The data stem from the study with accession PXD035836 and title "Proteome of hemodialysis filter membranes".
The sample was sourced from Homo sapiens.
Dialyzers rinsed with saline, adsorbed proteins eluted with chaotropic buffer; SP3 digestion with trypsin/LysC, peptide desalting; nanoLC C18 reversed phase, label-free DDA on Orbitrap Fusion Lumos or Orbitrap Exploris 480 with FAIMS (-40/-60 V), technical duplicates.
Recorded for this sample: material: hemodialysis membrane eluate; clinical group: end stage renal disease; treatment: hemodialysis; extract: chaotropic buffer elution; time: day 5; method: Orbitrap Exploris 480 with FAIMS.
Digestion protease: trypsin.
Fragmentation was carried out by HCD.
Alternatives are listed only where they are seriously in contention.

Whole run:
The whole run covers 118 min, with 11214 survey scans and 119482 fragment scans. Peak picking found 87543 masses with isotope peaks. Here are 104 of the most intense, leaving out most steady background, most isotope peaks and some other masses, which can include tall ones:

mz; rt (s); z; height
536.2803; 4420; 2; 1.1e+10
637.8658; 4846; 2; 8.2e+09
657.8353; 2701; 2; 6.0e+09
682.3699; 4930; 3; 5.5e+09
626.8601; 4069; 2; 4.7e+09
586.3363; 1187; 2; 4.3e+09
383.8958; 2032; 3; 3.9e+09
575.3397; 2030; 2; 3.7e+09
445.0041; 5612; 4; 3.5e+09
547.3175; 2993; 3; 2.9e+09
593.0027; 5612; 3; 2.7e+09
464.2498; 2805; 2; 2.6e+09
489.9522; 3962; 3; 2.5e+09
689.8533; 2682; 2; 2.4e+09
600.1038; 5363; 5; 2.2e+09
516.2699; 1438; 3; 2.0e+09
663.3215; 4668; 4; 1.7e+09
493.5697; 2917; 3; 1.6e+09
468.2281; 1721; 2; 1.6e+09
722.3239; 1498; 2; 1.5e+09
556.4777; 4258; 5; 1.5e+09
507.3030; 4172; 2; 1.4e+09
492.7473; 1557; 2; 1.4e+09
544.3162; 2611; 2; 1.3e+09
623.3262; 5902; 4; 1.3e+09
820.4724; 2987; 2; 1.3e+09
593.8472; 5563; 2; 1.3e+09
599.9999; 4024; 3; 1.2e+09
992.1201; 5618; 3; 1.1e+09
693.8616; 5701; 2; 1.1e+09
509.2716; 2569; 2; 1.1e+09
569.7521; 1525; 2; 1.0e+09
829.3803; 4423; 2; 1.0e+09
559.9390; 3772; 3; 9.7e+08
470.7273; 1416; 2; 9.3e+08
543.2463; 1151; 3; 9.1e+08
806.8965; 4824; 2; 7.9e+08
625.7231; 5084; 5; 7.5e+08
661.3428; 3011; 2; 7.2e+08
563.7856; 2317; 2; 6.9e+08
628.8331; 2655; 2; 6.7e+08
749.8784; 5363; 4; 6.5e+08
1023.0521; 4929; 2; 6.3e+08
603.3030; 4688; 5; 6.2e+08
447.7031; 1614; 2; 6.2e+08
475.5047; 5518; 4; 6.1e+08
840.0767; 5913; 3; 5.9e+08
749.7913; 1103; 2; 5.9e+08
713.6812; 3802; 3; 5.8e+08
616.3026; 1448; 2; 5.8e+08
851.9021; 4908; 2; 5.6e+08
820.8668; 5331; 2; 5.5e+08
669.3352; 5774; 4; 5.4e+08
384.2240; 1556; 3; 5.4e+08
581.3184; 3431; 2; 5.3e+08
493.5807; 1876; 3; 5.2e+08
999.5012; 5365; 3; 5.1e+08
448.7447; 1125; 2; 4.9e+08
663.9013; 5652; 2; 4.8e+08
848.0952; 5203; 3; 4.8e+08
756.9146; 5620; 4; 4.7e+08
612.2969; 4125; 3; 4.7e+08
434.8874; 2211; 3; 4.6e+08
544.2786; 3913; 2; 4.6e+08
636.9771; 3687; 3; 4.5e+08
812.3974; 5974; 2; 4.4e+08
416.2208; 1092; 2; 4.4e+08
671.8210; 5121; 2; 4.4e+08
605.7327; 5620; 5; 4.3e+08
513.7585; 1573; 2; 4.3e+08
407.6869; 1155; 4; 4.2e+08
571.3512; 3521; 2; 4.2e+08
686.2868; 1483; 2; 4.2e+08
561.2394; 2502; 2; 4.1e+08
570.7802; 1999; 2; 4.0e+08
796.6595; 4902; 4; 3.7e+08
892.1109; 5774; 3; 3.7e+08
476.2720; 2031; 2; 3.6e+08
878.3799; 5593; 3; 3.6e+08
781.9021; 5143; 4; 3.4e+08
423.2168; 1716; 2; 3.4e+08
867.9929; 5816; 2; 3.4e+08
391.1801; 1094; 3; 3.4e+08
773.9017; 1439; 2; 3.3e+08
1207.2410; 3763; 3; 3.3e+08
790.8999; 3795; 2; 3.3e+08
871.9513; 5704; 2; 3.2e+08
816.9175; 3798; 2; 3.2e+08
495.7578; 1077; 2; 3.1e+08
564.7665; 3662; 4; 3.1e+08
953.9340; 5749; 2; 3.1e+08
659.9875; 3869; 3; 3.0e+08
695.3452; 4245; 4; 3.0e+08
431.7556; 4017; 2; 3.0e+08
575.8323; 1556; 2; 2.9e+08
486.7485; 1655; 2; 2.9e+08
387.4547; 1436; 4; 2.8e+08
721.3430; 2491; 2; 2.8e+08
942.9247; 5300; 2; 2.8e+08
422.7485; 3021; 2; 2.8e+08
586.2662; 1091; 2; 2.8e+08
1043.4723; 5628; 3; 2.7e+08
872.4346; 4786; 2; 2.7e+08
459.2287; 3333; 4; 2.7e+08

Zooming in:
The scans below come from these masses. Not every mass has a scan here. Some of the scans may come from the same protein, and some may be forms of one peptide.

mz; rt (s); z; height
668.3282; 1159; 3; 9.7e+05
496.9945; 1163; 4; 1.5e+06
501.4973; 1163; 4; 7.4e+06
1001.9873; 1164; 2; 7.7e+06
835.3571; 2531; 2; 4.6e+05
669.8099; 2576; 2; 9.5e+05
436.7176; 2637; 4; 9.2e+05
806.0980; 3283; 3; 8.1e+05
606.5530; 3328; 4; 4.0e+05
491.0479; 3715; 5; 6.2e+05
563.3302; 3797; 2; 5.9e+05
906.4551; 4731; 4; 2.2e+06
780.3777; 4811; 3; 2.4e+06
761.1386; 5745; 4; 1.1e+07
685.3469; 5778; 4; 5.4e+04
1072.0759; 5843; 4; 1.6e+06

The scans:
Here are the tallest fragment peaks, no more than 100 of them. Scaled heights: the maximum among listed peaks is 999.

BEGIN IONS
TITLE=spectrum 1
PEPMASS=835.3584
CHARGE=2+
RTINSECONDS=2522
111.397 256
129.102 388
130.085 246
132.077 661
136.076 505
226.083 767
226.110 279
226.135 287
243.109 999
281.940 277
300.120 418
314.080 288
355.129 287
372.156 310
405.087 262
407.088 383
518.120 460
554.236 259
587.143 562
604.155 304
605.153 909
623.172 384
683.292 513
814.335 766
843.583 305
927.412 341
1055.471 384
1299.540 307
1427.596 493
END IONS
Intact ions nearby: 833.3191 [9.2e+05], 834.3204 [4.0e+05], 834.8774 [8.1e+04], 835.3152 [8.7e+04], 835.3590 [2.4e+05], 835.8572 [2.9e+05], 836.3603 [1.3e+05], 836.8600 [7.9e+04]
Candidate: NQENEQLMEDYEK (0.99)
Source protein: Alpha-actinin-1 (ACTN1, P12814)
Assigned peaks: 554.236 (y(4)), 683.292 (y(5)), 814.335 (y(6)), 927.412 (y(7)), 1055.471 (y(8)), 1427.596 (y(11)), 243.109 (b(2)), 372.156 (b(3)), 129.102 (y(1)-H2O), 130.085 (y(1)-NH3), 226.083 (b(2)-NH3), 355.129 (b(3)-NH3), 136.076 (Imm-Y)

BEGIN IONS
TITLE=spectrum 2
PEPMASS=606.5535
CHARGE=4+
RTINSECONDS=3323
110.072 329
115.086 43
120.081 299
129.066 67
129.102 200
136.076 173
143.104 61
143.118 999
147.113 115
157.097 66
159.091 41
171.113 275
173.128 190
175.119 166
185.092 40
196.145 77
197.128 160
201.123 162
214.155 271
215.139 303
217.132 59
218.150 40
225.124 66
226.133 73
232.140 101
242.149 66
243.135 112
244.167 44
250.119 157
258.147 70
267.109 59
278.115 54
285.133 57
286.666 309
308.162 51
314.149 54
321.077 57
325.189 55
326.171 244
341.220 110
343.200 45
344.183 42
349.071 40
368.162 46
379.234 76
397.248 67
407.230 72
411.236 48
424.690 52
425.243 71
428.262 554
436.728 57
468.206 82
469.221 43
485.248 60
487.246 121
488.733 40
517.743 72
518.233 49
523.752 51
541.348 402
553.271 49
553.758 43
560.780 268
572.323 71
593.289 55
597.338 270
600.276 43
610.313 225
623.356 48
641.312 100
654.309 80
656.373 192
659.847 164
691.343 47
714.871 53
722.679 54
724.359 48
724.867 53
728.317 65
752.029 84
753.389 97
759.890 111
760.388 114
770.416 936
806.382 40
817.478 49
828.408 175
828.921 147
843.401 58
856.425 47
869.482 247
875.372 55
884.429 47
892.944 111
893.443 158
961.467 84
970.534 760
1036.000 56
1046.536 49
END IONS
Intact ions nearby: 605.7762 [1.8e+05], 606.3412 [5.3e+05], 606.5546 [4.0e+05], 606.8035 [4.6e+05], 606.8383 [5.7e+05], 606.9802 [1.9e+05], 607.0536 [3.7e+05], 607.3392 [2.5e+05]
Candidate: GISPFHEHAEVVFTANDSGPRR (0.99)
Source protein: Transthyretin (TTR, P02766)
Assigned peaks: 175.119 (y(1)), 572.323 (y(5)), 286.666 (y(5)^2), 344.183 (y(6)^2), 436.728 (y(8)^2), 487.246 (y(9)^2), 560.780 (y(10)^2), 610.313 (y(11)^2), 659.847 (y(12)^2), 724.359 (y(13)^2), 759.890 (y(14)^2), 828.408 (y(15)^2), 892.944 (y(16)^2), 961.467 (y(17)^2), 641.312 (y(17)^3), 722.679 (y(19)^3), 171.113 (b(2)), 258.147 (b(3)), 488.733 (b(9)^2), 884.429 (y(16)-NH3^2), 143.118 (a(2)), 469.221 (internal-SPFH), 110.072 (Imm-H), 120.081 (Imm-F), 724.867 (y(13)^2 isotope), 760.388 (y(14)^2 isotope), 893.443 (y(16)^2 isotope)

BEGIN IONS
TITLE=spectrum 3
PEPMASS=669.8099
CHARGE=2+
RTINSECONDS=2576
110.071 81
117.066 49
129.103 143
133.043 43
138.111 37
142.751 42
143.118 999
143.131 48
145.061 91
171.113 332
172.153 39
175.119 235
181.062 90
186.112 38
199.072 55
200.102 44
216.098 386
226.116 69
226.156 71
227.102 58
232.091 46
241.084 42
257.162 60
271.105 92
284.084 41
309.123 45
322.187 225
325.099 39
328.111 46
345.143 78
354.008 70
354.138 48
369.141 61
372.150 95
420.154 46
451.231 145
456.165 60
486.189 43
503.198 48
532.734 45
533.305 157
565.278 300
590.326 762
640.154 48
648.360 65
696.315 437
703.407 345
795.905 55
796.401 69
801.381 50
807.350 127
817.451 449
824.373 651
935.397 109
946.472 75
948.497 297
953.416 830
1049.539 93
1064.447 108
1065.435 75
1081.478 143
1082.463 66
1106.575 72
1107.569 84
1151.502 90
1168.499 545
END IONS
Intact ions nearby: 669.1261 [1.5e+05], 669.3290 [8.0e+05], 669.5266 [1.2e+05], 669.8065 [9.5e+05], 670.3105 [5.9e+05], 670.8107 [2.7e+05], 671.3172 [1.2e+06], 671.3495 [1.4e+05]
Candidate: GISQEQMNEFR (0.99)
Source protein: Alpha-actinin-1 (ACTN1, P12814)
Assigned peaks: 175.119 (y(1)), 322.187 (y(2)), 451.231 (y(3)), 565.278 (y(4)), 696.315 (y(5)), 824.373 (y(6)), 953.416 (y(7)), 1081.478 (y(8)), 1168.499 (y(9)), 171.113 (b(2)), 807.350 (y(6)-NH3), 935.397 (y(7)-H2O), 1064.447 (y(8)-NH3), 532.734 (y(8)-NH3^2), 143.118 (a(2)), 216.098 (internal-SQ), 345.143 (internal-SQE)

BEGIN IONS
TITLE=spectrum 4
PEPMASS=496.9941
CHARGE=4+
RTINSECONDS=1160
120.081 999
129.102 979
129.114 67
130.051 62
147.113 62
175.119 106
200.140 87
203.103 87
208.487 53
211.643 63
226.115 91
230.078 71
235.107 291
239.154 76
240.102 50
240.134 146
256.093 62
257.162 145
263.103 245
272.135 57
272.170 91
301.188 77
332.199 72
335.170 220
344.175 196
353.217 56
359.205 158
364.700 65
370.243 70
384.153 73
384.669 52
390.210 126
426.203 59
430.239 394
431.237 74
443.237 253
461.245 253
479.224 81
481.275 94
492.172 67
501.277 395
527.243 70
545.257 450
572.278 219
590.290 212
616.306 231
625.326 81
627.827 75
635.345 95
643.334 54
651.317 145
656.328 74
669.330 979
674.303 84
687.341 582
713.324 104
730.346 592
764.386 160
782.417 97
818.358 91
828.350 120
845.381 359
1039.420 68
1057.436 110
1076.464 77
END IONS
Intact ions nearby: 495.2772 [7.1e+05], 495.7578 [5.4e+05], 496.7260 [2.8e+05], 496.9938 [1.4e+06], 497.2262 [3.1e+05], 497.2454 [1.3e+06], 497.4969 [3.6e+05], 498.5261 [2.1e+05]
Candidate: none found

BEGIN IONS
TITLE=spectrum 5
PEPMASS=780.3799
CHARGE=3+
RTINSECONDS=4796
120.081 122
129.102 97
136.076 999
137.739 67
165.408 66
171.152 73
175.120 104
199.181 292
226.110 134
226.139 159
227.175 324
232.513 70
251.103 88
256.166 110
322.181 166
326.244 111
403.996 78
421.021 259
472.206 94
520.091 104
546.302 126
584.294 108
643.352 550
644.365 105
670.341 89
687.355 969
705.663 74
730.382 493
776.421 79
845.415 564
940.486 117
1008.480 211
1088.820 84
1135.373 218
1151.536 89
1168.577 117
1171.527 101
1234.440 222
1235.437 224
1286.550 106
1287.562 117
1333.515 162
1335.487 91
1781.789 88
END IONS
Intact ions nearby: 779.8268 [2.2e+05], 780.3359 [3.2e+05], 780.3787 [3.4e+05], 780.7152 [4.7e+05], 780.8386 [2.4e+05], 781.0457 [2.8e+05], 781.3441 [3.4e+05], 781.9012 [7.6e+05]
Candidate: AAIAQELNELDYYDSPSVNAR (0.99)
Source protein: Alpha-actinin-1 (ACTN1, P12814)
Assigned peaks: 175.120 (y(1)), 546.302 (y(5)), 643.352 (y(6)), 322.181 (y(6)^2), 730.382 (y(7)), 845.415 (y(8)), 1008.480 (y(9)), 1171.527 (y(10)), 1286.550 (y(11)), 256.166 (b(3)), 584.294 (b(6)), 940.486 (b(9)), 1168.577 (b(11)), 1151.536 (b(11)-NH3), 472.206 (internal-NELD), 136.076 (Imm-Y), 1287.562 (y(11) isotope)

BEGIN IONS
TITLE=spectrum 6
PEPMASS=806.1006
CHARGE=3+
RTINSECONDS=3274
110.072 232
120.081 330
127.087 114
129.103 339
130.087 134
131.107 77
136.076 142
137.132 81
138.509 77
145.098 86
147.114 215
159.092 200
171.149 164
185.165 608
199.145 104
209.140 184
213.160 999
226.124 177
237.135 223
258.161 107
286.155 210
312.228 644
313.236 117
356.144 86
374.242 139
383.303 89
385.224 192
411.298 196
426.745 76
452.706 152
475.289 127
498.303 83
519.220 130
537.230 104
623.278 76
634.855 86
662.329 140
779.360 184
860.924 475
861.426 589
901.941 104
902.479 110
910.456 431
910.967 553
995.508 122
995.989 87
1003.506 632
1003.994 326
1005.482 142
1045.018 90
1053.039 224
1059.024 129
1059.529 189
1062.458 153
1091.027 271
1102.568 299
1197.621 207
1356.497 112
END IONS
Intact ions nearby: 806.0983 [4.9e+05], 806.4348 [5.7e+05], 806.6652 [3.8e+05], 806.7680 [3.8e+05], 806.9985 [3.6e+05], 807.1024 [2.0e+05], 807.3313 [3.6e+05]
Candidate: IVVVWVGTNNHGHTAEQVTGGIK (0.90)
Source protein: Platelet-activating factor acetylhydrolase IB subunit alpha1 (PAFAH1B3, Q15102)
Assigned peaks: 147.114 (y(1)), 374.242 (y(4)), 475.289 (y(5)), 1197.621 (y(12)), 860.924 (y(17)^2), 910.456 (y(18)^2), 1003.506 (y(19)^2), 1053.039 (y(20)^2), 1102.568 (y(21)^2), 213.160 (b(2)), 312.228 (b(3)), 411.298 (b(4)), 129.103 (y(1)-H2O), 130.087 (y(1)-NH3), 901.941 (y(18)-NH3^2), 185.165 (a(2)), 383.303 (a(4)), 171.149 (internal-VV-CO), 199.145 (internal-VV), 258.161 (internal-VW-CO), 286.155 (internal-VW), 385.224 (internal-VVW), 110.072 (Imm-H), 159.092 (Imm-W), 861.426 (y(17)^2 isotope)

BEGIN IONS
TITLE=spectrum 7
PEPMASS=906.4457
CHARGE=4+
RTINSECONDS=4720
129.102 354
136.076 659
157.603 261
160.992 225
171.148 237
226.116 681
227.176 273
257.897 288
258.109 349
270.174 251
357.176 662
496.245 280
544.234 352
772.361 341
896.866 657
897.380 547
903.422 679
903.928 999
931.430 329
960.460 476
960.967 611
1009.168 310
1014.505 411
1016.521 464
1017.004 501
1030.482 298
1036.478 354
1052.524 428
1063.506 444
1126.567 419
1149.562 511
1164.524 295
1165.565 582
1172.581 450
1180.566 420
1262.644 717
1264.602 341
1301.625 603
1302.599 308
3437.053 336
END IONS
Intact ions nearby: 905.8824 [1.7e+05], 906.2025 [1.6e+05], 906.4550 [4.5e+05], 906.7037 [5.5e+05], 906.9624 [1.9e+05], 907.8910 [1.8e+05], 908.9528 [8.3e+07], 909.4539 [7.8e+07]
Candidate: IDQLEGDHQLIQEALIFDN(deam)KHTNYTMEHIR (0.55); alternatively IDQLEGDHQLIQEALIFDNKHTN(deam)YTMEHIR (0.15)
Source protein: Alpha-actinin-1 (ACTN1, P12814), if the peptide is right
Assigned peaks, taking the likeliest candidate: 1063.506 (y(8)), 1301.625 (y(10)), 903.928 (y(14)^2), 960.460 (y(15)^2), 1017.004 (y(16)^2), 1052.524 (y(17)^2), 357.176 (b(3)), 1036.478 (b(9)), 1149.562 (b(10)), 1262.644 (b(11)), 136.076 (Imm-Y), 960.967 (y(15)^2 isotope)

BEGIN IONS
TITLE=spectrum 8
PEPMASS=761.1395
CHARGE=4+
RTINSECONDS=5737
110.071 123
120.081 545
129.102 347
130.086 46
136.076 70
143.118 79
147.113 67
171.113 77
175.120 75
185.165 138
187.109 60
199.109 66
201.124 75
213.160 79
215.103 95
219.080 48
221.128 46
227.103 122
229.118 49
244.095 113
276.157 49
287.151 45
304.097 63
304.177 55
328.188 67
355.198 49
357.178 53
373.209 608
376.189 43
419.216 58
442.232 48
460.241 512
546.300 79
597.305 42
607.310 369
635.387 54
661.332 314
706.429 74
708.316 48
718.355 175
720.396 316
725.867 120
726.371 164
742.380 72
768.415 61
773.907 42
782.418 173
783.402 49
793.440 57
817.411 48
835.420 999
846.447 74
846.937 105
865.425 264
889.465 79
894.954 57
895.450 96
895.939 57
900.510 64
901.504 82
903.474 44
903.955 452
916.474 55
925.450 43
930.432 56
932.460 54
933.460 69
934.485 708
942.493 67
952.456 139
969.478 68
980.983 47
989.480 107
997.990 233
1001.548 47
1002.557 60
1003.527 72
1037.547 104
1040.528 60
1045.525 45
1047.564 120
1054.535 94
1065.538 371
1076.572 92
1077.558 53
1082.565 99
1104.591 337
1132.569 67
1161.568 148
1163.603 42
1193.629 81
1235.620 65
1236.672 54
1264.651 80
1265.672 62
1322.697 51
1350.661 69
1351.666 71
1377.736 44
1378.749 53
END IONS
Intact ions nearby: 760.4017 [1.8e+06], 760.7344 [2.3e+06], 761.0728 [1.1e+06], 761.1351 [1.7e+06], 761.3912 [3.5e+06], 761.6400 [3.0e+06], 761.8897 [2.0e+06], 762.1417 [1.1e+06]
Candidate: FRIEDGFSLKEQLQDMGLVDLFSPEK (0.99)
Source protein: Antithrombin-III (SERPINC1, P01008)
Assigned peaks: 147.113 (y(1)), 276.157 (y(2)), 373.209 (y(3)), 187.109 (y(3)^2), 460.241 (y(4)), 607.310 (y(5)), 720.396 (y(6)), 835.420 (y(7)), 934.485 (y(8)), 1047.564 (y(9)), 1104.591 (y(10)), 1235.620 (y(11)), 1350.661 (y(12)), 1045.525 (y(18)^2), 726.371 (y(19)^3), 304.177 (b(2)), 546.300 (b(4)), 661.332 (b(5)), 718.355 (b(6)), 865.425 (b(7)), 952.456 (b(8)), 1065.538 (b(9)), 1193.629 (b(10)), 1322.697 (b(11)), 725.867 (b(12)^2), 782.418 (b(13)^2), 846.447 (b(14)^2), 903.955 (b(15)^2), 969.478 (b(16)^2), 997.990 (b(17)^2), 1054.535 (b(18)^2), 1161.568 (b(20)^2), 129.102 (y(1)-H2O), 130.086 (y(1)-NH3), 355.198 (y(3)-H2O), 442.232 (y(4)-H2O), 817.411 (y(7)-H2O), 916.474 (y(8)-H2O), 287.151 (b(2)-NH3), 773.907 (b(13)-NH3^2), 894.954 (b(15)-H2O^2), 895.450 (b(15)-NH3^2), 989.480 (b(17)-NH3^2), 1037.547 (a(9)), 143.118 (internal-GL-CO), 171.113 (internal-GL), 185.165 (internal-LV-CO), 199.109 (internal-PE-CO), 201.124 (internal-SL), 213.160 (internal-LV), 215.103 (internal-VD), 227.103 (internal-PE), 229.118 (internal-DL), 244.095 (internal-QD), 304.097 (internal-DMG), 328.188 (internal-LVD), 357.178 (internal-LQD), 376.189 (internal-DLF), 120.081 (Imm-F), 1351.666 (y(12) isotope)
Likely co-fragmented peptide: KFDLGQDVIDFTGHALALYR (3+), giving 175.120 (y(1)), 635.387 (y(5)), 706.429 (y(6)), 900.510 (y(8)), 1001.548 (y(9))

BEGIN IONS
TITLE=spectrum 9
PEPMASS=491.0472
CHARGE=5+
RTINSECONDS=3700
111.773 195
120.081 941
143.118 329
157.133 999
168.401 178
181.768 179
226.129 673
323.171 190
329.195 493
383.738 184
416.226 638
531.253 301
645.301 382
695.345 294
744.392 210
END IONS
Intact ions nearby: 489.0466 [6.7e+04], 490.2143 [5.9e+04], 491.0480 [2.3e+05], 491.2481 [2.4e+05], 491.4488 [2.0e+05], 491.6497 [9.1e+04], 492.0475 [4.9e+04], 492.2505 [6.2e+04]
Candidate: ALGISPFHEHAEVVFTANDSGPR (0.60)
Source protein: Transthyretin (TTR, P02766), if the peptide is right
Assigned peaks: 329.195 (y(3)), 416.226 (y(4)), 531.253 (y(5)), 645.301 (y(6)), 744.392 (b(14)^2), 157.133 (a(2)), 120.081 (Imm-F)

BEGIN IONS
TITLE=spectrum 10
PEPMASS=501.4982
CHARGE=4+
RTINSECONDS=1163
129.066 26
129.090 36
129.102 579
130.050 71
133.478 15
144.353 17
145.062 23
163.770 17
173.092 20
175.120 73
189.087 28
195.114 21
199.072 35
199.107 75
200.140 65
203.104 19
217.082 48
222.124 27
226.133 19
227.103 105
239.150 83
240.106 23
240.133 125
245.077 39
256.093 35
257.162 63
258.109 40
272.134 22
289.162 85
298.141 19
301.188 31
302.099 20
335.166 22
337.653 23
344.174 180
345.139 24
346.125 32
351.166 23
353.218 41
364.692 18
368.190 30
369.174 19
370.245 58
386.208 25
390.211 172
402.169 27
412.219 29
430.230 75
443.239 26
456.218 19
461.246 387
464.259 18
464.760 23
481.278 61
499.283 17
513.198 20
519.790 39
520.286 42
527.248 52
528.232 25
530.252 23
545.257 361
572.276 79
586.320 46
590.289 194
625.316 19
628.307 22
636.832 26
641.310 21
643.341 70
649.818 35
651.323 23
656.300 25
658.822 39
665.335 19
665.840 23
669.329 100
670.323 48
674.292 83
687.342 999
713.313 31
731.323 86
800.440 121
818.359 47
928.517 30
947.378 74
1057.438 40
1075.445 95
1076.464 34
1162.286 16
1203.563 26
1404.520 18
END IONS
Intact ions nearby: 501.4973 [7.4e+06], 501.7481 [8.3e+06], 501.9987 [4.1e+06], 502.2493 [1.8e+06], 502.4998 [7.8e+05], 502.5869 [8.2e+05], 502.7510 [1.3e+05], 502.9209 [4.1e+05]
Candidate: KATEDEGSEQKIPEATNR (0.99)
Source protein: Antithrombin-III (SERPINC1, P01008)
Assigned peaks: 175.120 (y(1)), 289.162 (y(2)), 390.211 (y(3)), 461.246 (y(4)), 590.289 (y(5)), 687.342 (y(6)), 344.174 (y(6)^2), 800.440 (y(7)), 928.517 (y(8)), 464.760 (y(8)^2), 636.832 (y(11)^2), 665.335 (y(12)^2), 200.140 (b(2)), 301.188 (b(3)), 430.230 (b(4)), 545.257 (b(5)), 674.292 (b(6)), 337.653 (b(6)^2), 731.323 (b(7)), 818.359 (b(8)), 1075.445 (b(10)), 1203.563 (b(11)), 658.822 (b(12)^2), 572.276 (b(16)^3), 272.134 (y(2)-NH3), 443.239 (y(4)-H2O), 222.124 (y(4)-H2O^2), 669.329 (y(6)-H2O), 670.323 (y(6)-NH3), 335.166 (y(6)-H2O^2), 519.790 (y(9)-H2O^2), 520.286 (y(9)-NH3^2), 628.307 (y(11)-NH3^2), 412.219 (b(4)-H2O), 527.248 (b(5)-H2O), 528.232 (b(5)-NH3), 656.300 (b(6)-H2O), 713.313 (b(7)-H2O), 1057.438 (b(10)-H2O), 649.818 (b(12)-H2O^2), 145.062 (internal-GS), 173.092 (internal-AT), 189.087 (internal-SE-CO), 199.072 (internal-SE-H2O), 199.107 (internal-PE-CO), 217.082 (internal-SE), 227.103 (internal-PE), 245.077 (internal-ED), 257.162 (internal-QK), 258.109 (internal-EQ), 298.141 (internal-PEA), 302.099 (internal-DEG), 345.139 (internal-SEQ), 346.125 (internal-TED), 370.245 (internal-QKI), 665.840 (y(12)^2 isotope)

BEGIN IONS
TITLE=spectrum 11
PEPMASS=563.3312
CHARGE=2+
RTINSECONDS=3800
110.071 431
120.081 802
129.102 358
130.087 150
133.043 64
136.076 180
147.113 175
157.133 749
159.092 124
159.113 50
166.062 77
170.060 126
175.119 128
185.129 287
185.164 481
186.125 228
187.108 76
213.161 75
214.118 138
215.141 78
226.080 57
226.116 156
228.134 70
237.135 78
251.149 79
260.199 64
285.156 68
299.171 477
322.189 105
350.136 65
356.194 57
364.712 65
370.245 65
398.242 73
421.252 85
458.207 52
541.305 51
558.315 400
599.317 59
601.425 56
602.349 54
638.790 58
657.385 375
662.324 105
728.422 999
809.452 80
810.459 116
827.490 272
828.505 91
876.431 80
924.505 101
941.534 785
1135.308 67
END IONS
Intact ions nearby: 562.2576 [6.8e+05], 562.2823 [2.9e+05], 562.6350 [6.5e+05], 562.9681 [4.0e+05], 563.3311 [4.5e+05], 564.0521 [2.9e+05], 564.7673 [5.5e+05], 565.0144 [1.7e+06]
Candidate: AINVAVHVFR (0.99)
Source protein: Transthyretin (TTR, P02766)
Assigned peaks: 175.119 (y(1)), 322.189 (y(2)), 558.315 (y(4)), 657.385 (y(5)), 728.422 (y(6)), 364.712 (y(6)^2), 827.490 (y(7)), 941.534 (y(8)), 185.129 (b(2)), 299.171 (b(3)), 398.242 (b(4)), 810.459 (y(7)-NH3), 924.505 (y(8)-NH3), 157.133 (a(2)), 370.245 (a(4)), 186.125 (internal-NV-CO), 214.118 (internal-NV), 228.134 (internal-IN), 237.135 (internal-VH), 285.156 (internal-NVA), 110.071 (Imm-H), 120.081 (Imm-F)

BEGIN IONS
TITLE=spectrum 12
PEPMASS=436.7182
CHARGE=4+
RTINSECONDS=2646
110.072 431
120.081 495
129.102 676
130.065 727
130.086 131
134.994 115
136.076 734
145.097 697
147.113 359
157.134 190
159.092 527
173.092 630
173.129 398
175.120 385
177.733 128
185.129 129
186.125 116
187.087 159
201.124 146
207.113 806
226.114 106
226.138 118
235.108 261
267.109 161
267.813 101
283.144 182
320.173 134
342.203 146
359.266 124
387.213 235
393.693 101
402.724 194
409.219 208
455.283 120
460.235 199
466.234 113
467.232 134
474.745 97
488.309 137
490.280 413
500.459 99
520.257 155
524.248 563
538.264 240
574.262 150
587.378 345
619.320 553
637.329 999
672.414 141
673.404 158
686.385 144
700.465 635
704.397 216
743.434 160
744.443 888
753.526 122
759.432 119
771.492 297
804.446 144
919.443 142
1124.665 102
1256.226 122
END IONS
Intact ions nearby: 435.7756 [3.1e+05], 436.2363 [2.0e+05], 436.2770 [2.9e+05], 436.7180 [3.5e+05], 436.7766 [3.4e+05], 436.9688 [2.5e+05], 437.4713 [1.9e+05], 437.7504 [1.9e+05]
Candidate: SIHEAWTDGKEAMLR (0.99)
Source protein: Alpha-actinin-1 (ACTN1, P12814)
Assigned peaks: 175.120 (y(1)), 490.280 (y(4)), 619.320 (y(5)), 804.446 (y(7)), 402.724 (y(7)^2), 460.235 (y(8)^2), 201.124 (b(2)), 467.232 (b(4)), 538.264 (b(5)), 320.173 (b(3)-H2O), 520.257 (b(5)-H2O), 173.129 (a(2)), 110.072 (Imm-H), 159.092 (Imm-W)

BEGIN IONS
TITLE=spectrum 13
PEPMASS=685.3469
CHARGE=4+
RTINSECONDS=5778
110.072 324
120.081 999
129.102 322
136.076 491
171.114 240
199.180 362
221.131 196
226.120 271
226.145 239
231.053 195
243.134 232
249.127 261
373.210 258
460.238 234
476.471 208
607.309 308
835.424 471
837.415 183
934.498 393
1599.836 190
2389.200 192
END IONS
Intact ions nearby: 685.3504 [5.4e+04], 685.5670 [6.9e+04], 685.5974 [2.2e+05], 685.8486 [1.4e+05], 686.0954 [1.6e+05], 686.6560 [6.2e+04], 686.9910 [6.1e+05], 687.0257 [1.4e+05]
Relative to scan 8, the neutral mass is about 303.17 Da lighter. The peaks in common include that scan's y(3), y(4), y(5), y(7) and y(8). Shifted by that mass: scan 8's b(4) to 243.134 (b(2) here).
Candidate: IEDGFSLKEQLQDMGLVDLFSPEK (0.90)
Source protein: Antithrombin-III (SERPINC1, P01008)
Assigned peaks: 373.210 (y(3)), 460.238 (y(4)), 607.309 (y(5)), 835.424 (y(7)), 934.498 (y(8)), 243.134 (b(2)), 129.102 (y(1)-H2O), 171.114 (internal-GL), 120.081 (Imm-F)

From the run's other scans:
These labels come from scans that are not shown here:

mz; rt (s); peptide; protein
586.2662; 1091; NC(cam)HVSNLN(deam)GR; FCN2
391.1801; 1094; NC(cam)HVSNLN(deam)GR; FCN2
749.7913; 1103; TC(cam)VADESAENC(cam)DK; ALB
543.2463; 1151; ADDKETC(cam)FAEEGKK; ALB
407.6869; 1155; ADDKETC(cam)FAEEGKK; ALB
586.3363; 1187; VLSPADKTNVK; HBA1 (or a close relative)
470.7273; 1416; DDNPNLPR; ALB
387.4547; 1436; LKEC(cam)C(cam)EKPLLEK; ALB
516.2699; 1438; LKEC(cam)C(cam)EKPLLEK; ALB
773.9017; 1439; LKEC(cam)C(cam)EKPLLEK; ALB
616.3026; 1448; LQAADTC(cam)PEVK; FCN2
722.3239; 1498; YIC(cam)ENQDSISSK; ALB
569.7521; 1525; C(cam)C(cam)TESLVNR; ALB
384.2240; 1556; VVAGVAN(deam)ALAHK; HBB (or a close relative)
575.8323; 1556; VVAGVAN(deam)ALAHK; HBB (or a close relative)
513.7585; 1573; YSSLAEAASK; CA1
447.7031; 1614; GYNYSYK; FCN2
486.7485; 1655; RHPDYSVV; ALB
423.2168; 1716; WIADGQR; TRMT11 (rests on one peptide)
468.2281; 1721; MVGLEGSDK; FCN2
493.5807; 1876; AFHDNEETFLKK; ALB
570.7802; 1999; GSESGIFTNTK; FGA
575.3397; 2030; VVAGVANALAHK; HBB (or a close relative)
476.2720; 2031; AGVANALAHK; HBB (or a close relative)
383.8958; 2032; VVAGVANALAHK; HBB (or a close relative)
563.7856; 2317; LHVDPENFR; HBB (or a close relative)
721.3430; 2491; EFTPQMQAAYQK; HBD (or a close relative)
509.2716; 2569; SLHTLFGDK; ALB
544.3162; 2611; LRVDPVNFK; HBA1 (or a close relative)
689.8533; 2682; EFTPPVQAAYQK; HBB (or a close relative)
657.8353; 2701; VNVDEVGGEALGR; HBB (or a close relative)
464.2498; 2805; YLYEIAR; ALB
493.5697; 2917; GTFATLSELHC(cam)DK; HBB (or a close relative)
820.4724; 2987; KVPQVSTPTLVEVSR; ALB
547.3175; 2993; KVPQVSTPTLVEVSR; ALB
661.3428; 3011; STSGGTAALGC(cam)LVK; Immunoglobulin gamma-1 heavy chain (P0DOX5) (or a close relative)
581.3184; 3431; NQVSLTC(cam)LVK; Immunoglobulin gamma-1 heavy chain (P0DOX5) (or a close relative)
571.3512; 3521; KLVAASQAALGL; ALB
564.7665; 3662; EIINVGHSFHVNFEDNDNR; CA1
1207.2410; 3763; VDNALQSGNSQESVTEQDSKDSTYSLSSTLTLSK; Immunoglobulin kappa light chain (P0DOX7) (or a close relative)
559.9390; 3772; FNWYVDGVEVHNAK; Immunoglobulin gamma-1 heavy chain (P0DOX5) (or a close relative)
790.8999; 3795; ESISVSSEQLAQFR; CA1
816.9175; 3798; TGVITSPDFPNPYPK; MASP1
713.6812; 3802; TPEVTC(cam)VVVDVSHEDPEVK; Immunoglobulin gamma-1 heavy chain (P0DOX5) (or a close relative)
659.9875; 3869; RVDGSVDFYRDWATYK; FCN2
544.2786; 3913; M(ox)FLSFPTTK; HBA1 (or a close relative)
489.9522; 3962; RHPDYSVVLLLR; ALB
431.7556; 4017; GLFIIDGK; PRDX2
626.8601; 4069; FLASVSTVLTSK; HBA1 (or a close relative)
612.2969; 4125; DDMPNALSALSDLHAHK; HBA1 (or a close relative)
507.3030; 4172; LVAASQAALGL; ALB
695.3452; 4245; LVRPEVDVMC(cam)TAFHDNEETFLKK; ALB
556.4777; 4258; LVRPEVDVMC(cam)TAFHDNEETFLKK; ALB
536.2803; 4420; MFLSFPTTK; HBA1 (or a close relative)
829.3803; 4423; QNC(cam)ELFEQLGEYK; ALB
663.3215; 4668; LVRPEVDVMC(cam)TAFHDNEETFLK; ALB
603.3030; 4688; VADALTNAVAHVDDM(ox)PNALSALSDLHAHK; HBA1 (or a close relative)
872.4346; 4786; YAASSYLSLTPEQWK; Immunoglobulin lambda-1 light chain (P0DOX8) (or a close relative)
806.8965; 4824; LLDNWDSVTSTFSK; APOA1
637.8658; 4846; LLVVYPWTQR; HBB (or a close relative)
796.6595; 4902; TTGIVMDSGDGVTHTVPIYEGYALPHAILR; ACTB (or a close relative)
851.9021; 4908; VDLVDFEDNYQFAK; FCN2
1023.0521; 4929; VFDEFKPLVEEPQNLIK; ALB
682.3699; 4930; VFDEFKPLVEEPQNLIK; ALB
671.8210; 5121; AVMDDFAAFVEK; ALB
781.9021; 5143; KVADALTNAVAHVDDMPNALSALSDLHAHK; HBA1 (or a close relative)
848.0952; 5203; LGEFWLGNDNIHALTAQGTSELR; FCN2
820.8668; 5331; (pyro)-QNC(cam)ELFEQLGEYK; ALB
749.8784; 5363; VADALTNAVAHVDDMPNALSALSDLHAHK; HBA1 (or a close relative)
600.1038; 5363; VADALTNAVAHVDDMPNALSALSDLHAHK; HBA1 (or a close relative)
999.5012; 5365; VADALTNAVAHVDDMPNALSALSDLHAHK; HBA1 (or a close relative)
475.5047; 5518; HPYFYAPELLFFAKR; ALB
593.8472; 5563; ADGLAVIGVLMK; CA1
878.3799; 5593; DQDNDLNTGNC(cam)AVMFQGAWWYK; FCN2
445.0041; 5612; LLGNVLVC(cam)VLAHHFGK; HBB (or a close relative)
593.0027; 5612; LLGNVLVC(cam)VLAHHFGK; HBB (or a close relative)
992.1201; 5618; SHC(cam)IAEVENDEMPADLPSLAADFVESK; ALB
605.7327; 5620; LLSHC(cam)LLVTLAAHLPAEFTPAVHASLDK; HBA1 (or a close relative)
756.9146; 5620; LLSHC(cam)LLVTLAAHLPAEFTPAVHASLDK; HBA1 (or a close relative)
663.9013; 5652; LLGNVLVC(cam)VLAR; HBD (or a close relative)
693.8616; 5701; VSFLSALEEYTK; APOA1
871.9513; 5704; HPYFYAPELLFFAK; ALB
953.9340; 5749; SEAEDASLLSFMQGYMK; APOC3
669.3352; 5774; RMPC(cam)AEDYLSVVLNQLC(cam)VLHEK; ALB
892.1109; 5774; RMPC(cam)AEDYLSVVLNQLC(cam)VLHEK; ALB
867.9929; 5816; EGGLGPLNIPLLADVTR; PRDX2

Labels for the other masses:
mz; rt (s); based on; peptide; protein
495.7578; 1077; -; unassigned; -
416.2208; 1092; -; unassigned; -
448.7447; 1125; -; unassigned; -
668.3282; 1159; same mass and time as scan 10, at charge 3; KATEDEGSEQKIPEATNR; SERPINC1
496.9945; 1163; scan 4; unassigned; -
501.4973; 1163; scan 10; KATEDEGSEQKIPEATNR; SERPINC1
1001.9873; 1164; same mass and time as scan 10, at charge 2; KATEDEGSEQKIPEATNR; SERPINC1
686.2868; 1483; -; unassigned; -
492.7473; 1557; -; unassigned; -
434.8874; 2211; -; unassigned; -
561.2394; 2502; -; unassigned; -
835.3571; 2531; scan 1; NQENEQLMEDYEK; ACTN1
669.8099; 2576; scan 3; GISQEQMNEFR; ACTN1
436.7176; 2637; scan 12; SIHEAWTDGKEAMLR; ACTN1
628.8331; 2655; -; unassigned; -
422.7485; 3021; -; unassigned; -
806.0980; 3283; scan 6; IVVVWVGTNNHGHTAEQVTGGIK; PAFAH1B3
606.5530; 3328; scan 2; GISPFHEHAEVVFTANDSGPRR; TTR
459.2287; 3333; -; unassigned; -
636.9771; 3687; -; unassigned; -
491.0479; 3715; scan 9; ALGISPFHEHAEVVFTANDSGPR (uncertain); TTR, if the peptide is right
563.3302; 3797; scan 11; AINVAVHVFR; TTR
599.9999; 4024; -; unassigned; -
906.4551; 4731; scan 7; IDQLEGDHQLIQEALIFDN(deam)KHTNYTMEHIR (uncertain); ACTN1, if the peptide is right
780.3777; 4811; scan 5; AAIAQELNELDYYDSPSVNAR; ACTN1
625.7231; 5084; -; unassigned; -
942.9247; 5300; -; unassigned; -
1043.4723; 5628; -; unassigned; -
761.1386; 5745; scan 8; FRIEDGFSLKEQLQDMGLVDLFSPEK; SERPINC1
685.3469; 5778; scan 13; IEDGFSLKEQLQDMGLVDLFSPEK; SERPINC1
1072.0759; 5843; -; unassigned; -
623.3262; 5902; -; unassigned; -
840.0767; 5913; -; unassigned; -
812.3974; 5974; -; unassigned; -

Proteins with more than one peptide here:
- Scans 1, 3, 5 and 12: 4 peptides of Alpha-actinin-1 (ACTN1, P12814). These scans cover residues 269-281, 404-418, 455-475 and 742-752 of its 892 residues. Scan 7 may belong here too.
- Scans 2 and 11: 2 peptides of Transthyretin (TTR, P02766). These scans cover residues 45-54 and 103-124 of its 147 residues. Scan 9 may belong here too.
- Scans 8, 10 and 13: 3 peptides of Antithrombin-III (SERPINC1, P01008). These scans cover residues 61-78 and 355-380 of its 464 residues.